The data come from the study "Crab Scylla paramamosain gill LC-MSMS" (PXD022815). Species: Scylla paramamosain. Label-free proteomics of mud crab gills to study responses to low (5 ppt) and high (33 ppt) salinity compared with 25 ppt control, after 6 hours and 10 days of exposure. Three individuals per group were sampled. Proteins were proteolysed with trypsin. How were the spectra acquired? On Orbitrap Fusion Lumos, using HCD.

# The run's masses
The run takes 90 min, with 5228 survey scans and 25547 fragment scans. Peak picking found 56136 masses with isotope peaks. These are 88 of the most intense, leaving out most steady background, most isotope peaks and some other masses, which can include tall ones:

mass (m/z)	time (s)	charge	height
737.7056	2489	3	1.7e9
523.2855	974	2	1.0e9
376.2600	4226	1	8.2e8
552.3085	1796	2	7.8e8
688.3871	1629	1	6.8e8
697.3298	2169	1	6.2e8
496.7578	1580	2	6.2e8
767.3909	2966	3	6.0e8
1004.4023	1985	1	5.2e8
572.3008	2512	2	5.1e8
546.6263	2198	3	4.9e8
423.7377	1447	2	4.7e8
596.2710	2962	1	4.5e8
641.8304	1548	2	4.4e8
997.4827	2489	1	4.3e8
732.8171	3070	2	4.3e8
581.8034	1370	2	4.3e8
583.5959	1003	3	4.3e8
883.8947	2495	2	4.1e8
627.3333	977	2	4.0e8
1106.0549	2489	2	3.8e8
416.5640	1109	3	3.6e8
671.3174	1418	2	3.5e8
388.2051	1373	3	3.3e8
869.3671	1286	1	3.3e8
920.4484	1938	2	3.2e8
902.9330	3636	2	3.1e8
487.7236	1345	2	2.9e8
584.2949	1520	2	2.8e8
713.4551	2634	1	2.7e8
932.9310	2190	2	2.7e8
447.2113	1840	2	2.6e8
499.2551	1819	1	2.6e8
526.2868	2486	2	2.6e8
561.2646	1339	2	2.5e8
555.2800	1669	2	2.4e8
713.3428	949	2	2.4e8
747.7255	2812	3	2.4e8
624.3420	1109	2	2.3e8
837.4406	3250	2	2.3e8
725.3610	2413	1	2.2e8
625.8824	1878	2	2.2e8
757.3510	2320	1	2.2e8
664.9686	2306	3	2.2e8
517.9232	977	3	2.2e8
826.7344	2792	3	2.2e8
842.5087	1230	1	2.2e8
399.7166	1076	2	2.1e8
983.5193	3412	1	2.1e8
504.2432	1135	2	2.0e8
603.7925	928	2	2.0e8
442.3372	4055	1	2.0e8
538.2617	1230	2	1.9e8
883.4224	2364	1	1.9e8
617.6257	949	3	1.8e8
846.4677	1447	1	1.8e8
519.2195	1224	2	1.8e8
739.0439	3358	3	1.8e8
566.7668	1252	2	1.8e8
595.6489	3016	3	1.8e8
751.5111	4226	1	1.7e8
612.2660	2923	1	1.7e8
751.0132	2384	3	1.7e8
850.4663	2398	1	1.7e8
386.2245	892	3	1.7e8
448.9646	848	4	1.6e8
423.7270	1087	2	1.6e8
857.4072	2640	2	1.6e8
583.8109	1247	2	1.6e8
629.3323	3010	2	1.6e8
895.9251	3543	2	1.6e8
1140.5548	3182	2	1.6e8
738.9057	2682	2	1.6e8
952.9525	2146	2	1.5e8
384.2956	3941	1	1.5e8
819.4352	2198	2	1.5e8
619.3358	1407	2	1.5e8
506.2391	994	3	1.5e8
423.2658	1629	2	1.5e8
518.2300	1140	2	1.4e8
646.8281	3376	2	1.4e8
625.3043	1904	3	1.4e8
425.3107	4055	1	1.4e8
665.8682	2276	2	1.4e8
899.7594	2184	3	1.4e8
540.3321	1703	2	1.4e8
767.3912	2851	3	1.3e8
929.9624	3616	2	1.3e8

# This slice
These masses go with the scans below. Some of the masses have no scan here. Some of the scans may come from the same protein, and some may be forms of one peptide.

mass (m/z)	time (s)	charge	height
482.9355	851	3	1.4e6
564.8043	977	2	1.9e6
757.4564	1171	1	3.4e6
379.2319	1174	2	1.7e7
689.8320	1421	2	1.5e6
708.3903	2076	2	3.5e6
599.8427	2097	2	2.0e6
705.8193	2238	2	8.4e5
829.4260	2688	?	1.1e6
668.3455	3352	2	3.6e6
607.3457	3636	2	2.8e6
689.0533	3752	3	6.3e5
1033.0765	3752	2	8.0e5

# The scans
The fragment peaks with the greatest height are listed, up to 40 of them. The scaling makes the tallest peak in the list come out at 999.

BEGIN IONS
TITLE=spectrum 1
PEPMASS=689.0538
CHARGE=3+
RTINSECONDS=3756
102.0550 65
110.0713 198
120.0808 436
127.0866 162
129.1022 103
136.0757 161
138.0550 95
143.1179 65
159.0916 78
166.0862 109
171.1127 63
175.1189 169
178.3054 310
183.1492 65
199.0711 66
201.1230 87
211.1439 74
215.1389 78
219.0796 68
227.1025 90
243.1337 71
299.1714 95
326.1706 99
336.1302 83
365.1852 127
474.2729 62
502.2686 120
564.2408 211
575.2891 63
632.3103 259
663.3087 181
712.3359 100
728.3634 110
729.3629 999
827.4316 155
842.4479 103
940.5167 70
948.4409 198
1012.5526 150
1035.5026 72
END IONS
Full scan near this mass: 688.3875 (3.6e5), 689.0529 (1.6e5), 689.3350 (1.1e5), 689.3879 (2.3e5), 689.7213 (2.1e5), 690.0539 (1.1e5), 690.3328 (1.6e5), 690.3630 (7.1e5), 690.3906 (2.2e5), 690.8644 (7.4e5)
Fragment matches: 175.1189 (y1 +R) | 575.2891 (y6) | 632.3103 (y7 +G) | 729.3629 (y8 +P) | 365.1852 (y8^2) | 842.4479 (y9 +L) | 1012.5526 (y11 +GL) | 219.0796 (b2 +AM[+15.9949]) | 502.2686 (b5 +LGL) | 728.3634 (b7 +PE) | 827.4316 (b8 +V) | 940.5167 (b9 +L) | 712.3359 (y8-NH3) | 474.2729 (a5) | 143.1179 (int(LG-CO)) | 171.1127 (int(LG)) | 183.1492 (int(LP-CO)) | 211.1439 (int(LP)) | 227.1025 (int(PE)) | 326.1706 (int(PEV)) | 102.0550 (imm(E))
Proposed sequence: AM[+15.9949]LGLPEVLLGLLPGGGGTQR (confidence 99%)

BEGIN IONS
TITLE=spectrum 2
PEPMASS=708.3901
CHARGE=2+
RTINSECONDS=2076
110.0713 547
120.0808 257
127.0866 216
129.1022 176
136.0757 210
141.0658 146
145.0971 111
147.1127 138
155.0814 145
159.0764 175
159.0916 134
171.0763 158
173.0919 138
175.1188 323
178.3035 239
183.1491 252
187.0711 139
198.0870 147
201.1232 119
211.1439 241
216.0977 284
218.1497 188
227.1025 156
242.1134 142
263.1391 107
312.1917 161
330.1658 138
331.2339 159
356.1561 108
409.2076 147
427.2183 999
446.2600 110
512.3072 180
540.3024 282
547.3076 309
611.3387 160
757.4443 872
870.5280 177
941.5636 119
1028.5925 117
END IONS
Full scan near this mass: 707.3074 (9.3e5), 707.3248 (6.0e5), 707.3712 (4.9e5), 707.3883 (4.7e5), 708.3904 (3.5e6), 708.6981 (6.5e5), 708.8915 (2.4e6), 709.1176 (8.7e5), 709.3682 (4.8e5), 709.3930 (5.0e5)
Fragment matches: 147.1127 (y1 +K) | 218.1497 (y2 +A) | 331.2339 (y3 +I) | 446.2600 (y4 +D) | 547.3076 (y5 +T) | 757.4443 (y7 +PI) | 870.5280 (y8 +L) | 941.5636 (y9 +A) | 1028.5925 (y10 +S) | 173.0919 (b2 +AT) | 129.1022 (y1-H2O) | 201.1232 (y2-NH3) | 155.0814 (b2-H2O) | 145.0971 (a2) | 312.1917 (int(PIT)) | 330.1658 (int(ITD)) | 427.2183 (int(PITD)) | 540.3024 (int(PITDI)) | 611.3387 (int(PITDIA))
Proposed sequence: ATNTSALPITDIAK (confidence 99%)

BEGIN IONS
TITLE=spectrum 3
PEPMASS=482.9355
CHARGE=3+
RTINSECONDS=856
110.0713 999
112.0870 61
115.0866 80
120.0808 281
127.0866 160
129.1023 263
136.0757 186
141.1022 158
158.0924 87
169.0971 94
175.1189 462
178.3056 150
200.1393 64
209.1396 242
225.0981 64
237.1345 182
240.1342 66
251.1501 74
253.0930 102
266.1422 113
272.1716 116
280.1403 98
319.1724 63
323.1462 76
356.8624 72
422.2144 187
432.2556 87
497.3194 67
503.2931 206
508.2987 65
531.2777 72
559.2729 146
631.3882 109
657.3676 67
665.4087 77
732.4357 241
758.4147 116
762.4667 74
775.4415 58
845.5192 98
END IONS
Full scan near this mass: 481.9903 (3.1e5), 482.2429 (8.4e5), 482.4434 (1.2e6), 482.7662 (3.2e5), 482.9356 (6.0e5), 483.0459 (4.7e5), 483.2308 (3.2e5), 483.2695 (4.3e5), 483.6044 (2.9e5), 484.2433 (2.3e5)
Fragment matches: 175.1189 (y1 +R) | 319.1724 (y3 +GS) | 432.2556 (y4 +L) | 503.2931 (y5 +A) | 775.4415 (y7 +TK[+43.0058]) | 237.1345 (b2 +HV) | 422.2144 (b4 +GQ) | 559.2729 (b5 +H) | 280.1403 (b5^2) | 158.0924 (y1-NH3) | 657.3676 (y6-NH3) | 758.4147 (y7-NH3) | 209.1396 (a2) | 531.2777 (a5) | 251.1501 (int(HL)) | 323.1462 (int(GQH)) | 110.0713 (imm(H)) | 112.0870 (imm(R-NH3))
Proposed sequence: HVGQHLTK[+43.0058]ALGSR (confidence 80%)

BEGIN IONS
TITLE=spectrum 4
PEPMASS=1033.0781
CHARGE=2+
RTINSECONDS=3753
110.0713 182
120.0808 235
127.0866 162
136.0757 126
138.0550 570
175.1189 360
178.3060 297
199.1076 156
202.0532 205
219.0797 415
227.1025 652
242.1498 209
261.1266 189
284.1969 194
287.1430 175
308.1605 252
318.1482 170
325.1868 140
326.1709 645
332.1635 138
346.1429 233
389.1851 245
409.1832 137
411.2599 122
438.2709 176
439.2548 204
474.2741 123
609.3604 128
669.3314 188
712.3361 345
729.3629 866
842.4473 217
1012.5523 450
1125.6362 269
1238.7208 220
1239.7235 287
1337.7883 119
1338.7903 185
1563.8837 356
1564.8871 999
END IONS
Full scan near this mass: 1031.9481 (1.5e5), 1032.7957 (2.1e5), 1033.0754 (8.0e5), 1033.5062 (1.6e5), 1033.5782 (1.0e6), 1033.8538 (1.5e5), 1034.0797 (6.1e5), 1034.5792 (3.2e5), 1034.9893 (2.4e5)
The same neutral mass as scan 1, in a different charge state and at about the same time. Shared peaks include that scan's b2, y1, y8, y9 and y11.
Fragment matches: 175.1189 (y1 +R) | 729.3629 (y8) | 842.4473 (y9 +L) | 1012.5523 (y11 +GL) | 1125.6362 (y12 +L) | 1238.7208 (y13 +L) | 1337.7883 (y14 +V) | 1563.8837 (y16 +PE) | 219.0797 (b2 +AM[+15.9949]) | 332.1635 (b3 +L) | 389.1851 (b4 +G) | 712.3361 (y8-NH3) | 325.1868 (b4-CH4SO) | 438.2709 (b5-CH4SO) | 284.1969 (int(LGL)) | 308.1605 (int(PEV-H2O)) | 318.1482 (int(M[+15.9949]LG)) | 326.1709 (int(PEV)) | 439.2548 (int(LPEV)) | 609.3604 (int(PEVLLG)) | 1239.7235 (y13 isotope) | 1338.7903 (y14 isotope)
Proposed sequence: AM[+15.9949]LGLPEVLLGLLPGGGGTQR (confidence 99%)

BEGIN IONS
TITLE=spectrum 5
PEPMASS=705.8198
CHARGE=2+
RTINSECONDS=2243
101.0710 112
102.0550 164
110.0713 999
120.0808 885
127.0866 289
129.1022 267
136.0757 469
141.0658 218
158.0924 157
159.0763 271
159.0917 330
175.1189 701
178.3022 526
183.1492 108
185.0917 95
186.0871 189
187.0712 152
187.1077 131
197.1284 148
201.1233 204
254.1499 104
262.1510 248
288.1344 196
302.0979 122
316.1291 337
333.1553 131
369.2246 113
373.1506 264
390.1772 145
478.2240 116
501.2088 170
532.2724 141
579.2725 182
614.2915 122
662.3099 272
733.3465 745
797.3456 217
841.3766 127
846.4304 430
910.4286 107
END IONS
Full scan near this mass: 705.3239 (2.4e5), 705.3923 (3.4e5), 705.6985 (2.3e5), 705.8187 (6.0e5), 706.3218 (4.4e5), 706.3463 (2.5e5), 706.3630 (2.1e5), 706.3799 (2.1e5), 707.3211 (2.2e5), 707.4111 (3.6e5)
Fragment matches: 175.1189 (y1 +R) | 262.1510 (y2 +S) | 478.2240 (y4 +SE) | 579.2725 (y5 +T) | 797.3456 (y7 +AM[+15.9949]) | 910.4286 (y8 +L) | 316.1291 (b3 +[-17.0265]-QGF) | 373.1506 (b4 +G) | 501.2088 (b5 +Q) | 614.2915 (b6 +L) | 158.0924 (y1-NH3) | 662.3099 (y6-CH4SO) | 733.3465 (y7-CH4SO) | 846.4304 (y8-CH4SO) | 141.0658 (a2) | 288.1344 (a3) | 333.1553 (int(FGQ)) | 390.1772 (int(GFGQ)) | 101.0710 (imm(Q)) | 102.0550 (imm(E)) | 120.0808 (imm(F))
Proposed sequence: [-17.0265]-QGFGQLAM[+15.9949]TSESR (confidence 99%)

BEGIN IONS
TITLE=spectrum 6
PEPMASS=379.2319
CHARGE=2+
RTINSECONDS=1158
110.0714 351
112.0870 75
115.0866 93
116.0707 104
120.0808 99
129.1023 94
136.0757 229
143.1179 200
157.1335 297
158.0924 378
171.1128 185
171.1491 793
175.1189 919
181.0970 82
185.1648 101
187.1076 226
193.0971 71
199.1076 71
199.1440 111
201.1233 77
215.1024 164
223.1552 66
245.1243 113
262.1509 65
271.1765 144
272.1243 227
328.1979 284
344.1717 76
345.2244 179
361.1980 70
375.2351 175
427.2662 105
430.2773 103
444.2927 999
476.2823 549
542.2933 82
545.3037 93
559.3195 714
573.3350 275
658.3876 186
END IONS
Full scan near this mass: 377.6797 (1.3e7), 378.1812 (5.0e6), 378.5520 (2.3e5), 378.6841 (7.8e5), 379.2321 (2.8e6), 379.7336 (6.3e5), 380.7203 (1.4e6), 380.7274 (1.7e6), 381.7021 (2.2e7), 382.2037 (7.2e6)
Fragment matches: 175.1189 (y1 +R) | 345.2244 (y3 +GL) | 444.2927 (y4 +V) | 559.3195 (y5 +D) | 658.3876 (y6 +V) | 199.1440 (b2 +VV) | 158.0924 (y1-NH3) | 271.1765 (y2-NH3) | 328.1979 (y3-NH3) | 427.2662 (y4-NH3) | 542.2933 (y5-NH3) | 171.1491 (a2) | 143.1179 (int(GL-CO)) | 171.1128 (int(GL)) | 187.1076 (int(VD-CO)) | 215.1024 (int(VD)) | 272.1243 (int(DVG)) | 112.0870 (imm(R-NH3))
Proposed sequence: VVDVGLR (confidence 99%)

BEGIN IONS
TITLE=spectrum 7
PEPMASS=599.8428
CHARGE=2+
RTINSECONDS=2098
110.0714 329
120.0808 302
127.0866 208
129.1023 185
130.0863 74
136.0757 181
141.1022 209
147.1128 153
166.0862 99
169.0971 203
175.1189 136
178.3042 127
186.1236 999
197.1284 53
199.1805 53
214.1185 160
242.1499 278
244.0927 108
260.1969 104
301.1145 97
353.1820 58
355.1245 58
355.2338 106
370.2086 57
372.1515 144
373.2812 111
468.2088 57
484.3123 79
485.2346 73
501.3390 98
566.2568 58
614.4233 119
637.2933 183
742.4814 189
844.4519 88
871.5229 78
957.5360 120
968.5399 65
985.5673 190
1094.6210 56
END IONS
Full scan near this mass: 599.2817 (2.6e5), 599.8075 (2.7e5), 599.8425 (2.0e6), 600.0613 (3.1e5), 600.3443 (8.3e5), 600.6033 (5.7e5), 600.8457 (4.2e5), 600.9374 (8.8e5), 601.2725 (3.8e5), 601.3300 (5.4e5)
Fragment matches: 147.1128 (y1 +K) | 260.1969 (y2 +L) | 373.2812 (y3 +L) | 501.3390 (y4 +Q) | 614.4233 (y5 +L) | 742.4814 (y7 +GA) | 871.5229 (y8 +E) | 985.5673 (y9 +N) | 214.1185 (b2 +NV) | 129.1023 (y1-H2O) | 130.0863 (y1-NH3) | 484.3123 (y4-NH3) | 968.5399 (y9-NH3) | 186.1236 (a2) | 242.1499 (int(LQ)) | 244.0927 (int(NE)) | 301.1145 (int(NEG)) | 355.2338 (int(LQL)) | 370.2086 (int(GALQ)) | 372.1515 (int(NEGA))
Proposed sequence: NVNEGALQLLK (confidence 99%)

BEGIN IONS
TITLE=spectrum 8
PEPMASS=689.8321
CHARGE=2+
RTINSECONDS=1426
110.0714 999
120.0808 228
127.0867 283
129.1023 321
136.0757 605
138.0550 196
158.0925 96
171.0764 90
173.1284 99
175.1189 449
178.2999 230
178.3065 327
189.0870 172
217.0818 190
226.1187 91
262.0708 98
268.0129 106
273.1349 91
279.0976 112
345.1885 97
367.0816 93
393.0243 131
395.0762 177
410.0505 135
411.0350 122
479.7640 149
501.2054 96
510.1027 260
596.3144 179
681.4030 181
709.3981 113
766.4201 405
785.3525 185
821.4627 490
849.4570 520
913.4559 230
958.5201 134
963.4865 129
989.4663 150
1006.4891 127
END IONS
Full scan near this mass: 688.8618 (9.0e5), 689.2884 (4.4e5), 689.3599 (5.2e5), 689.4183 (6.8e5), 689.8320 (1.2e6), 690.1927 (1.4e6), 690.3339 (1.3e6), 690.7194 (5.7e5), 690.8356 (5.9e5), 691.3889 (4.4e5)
Fragment matches: 596.3144 (b5) | 709.3981 (b6 +I) | 766.4201 (b7 +G) | 913.4559 (b8 +M[+15.9949]) | 849.4570 (b8-CH4SO) | 681.4030 (a6) | 110.0714 (imm(H)) | 120.0808 (imm(F)) | 136.0757 (imm(Y))
Proposed sequence: RPENVIGM[+15.9949]HYF (confidence 55%)

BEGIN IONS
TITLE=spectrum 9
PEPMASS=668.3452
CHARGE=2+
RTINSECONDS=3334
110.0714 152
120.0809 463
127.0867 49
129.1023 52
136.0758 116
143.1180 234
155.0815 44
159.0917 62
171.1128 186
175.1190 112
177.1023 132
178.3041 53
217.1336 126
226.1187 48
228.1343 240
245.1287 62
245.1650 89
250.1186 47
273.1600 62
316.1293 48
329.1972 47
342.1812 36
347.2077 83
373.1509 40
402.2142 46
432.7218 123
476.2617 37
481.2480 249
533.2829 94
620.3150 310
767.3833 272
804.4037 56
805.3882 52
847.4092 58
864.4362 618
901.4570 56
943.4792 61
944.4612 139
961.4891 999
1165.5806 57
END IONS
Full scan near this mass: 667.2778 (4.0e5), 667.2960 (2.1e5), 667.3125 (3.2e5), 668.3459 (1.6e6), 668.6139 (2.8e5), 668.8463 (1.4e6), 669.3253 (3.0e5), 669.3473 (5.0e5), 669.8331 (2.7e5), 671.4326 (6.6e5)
Fragment matches: 175.1190 (y1 +R) | 476.2617 (y4 +GPF) | 533.2829 (y5 +G) | 620.3150 (y6 +S) | 767.3833 (y7 +F) | 864.4362 (y8 +P) | 432.7218 (y8^2) | 961.4891 (y9 +P) | 481.2480 (y9^2) | 1165.5806 (y11 +GF) | 171.1128 (b2 +GL) | 228.1343 (b3 +G) | 402.2142 (y3-NH3) | 847.4092 (y8-NH3) | 943.4792 (y9-H2O) | 944.4612 (y9-NH3) | 143.1180 (a2) | 127.0867 (int(GP-CO)) | 155.0815 (int(GP)) | 217.1336 (int(FP-CO)) | 245.1287 (int(FP)) | 342.1812 (int(FPP)) | 120.0809 (imm(F))
Proposed sequence: GLGFPPFSGGPFR (confidence 99%)

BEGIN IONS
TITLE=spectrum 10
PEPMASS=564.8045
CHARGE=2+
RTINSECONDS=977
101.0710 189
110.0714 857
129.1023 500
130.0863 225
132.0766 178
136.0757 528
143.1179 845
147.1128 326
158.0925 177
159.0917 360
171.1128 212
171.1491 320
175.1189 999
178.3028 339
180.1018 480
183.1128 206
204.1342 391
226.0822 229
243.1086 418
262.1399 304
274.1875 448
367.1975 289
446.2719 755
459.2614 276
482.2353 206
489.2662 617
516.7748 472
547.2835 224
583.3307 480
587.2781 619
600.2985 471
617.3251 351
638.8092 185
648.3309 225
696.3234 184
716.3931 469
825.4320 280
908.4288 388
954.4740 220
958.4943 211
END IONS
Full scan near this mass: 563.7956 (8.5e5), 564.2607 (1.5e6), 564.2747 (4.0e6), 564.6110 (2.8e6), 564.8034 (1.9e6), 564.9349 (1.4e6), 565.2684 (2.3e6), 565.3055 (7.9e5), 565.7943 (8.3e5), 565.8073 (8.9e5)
Fragment matches: 147.1128 (y1 +K) | 262.1399 (y2 +D) | 489.2662 (y5 +GGL) | 617.3251 (y6 +Q) | 716.3931 (y7 +V) | 958.4943 (y9 +NQ) | 171.1128 (b2 +GI) | 129.1023 (y1-H2O) | 130.0863 (y1-NH3) | 600.2985 (y6-NH3) | 143.1179 (a2) | 243.1086 (int(QGG)) | 101.0710 (imm(Q))
Proposed sequence: GINQVQGGLDK (confidence 99%)

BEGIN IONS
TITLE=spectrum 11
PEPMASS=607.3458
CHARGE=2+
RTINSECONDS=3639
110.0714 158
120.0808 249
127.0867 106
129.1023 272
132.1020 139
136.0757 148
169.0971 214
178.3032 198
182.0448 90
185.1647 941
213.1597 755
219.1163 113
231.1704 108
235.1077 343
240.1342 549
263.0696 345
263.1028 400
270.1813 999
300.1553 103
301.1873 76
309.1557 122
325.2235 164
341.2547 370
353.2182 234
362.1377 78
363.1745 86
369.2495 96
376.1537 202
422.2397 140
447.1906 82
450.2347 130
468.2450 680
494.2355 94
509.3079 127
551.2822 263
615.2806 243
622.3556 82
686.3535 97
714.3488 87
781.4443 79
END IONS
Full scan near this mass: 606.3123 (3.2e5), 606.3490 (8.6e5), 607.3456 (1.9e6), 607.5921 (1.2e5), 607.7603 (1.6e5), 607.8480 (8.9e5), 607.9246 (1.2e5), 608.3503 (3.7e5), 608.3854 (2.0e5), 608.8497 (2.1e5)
Fragment matches: 132.1020 (y1 +L) | 231.1704 (y2 +V) | 213.1597 (b2 +LV) | 270.1813 (b3 +G) | 369.2495 (b4 +V) | 781.4443 (y8-CH4SO) | 185.1647 (a2) | 341.2547 (a4) | 240.1342 (int(PAA)) | 300.1553 (int(ALD)) | 353.2182 (int(VGVP)) | 362.1377 (int(DM[+15.9949]V)) | 376.1537 (int(LDM[+15.9949])) | 447.1906 (int(ALDM[+15.9949])) | 468.2450 (int(PAALD)) | 615.2806 (int(PAALDM[+15.9949]))
Proposed sequence: LVGVPAALDM[+15.9949]VL (confidence 60%)

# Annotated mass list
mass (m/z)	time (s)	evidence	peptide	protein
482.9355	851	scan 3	HVGQHLTK[+43.0058]ALGSR (uncertain)	Trifunctional enzyme subunit alpha, mitochondrial (A0AAW0SVH0), if the peptide is right
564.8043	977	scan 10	GINQVQGGLDK	Trifunctional enzyme subunit alpha, mitochondrial (A0AAW0SVH0)
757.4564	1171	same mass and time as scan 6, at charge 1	VVDVGLR	Trifunctional enzyme subunit alpha, mitochondrial (A0AAW0SVH0)
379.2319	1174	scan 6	VVDVGLR	Trifunctional enzyme subunit alpha, mitochondrial (A0AAW0SVH0)
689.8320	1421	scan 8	RPENVIGM[+15.9949]HYF (uncertain)	Trifunctional enzyme subunit alpha, mitochondrial (A0AAW0SVH0), if the peptide is right
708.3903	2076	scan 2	ATNTSALPITDIAK	Trifunctional enzyme subunit alpha, mitochondrial (A0AAW0SVH0)
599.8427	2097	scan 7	NVNEGALQLLK	Trifunctional enzyme subunit alpha, mitochondrial (A0AAW0SVH0)
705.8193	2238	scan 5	[-17.0265]-QGFGQLAM[+15.9949]TSESR	Trifunctional enzyme subunit alpha, mitochondrial (A0AAW0SVH0)
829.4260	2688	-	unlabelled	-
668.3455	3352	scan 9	GLGFPPFSGGPFR	Trifunctional enzyme subunit alpha, mitochondrial (A0AAW0SVH0)
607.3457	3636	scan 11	LVGVPAALDM[+15.9949]VL (uncertain)	Trifunctional enzyme subunit alpha, mitochondrial (A0AAW0SVH0), if the peptide is right
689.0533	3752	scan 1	AM[+15.9949]LGLPEVLLGLLPGGGGTQR	Trifunctional enzyme subunit alpha, mitochondrial (A0AAW0SVH0)
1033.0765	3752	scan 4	AM[+15.9949]LGLPEVLLGLLPGGGGTQR	Trifunctional enzyme subunit alpha, mitochondrial (A0AAW0SVH0)

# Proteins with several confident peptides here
- Scans 1, 2, 4, 5, 6, 7, 9 and 10: 7 peptides of Trifunctional enzyme subunit alpha, mitochondrial (O3P69_019337, A0AAW0SVH0). These scans cover residues 163-183, 322-334, 397-407, 470-483, 522-528, 644-654 and 704-716 of its 761 residues. Scans 3, 8 and 11 may belong here too.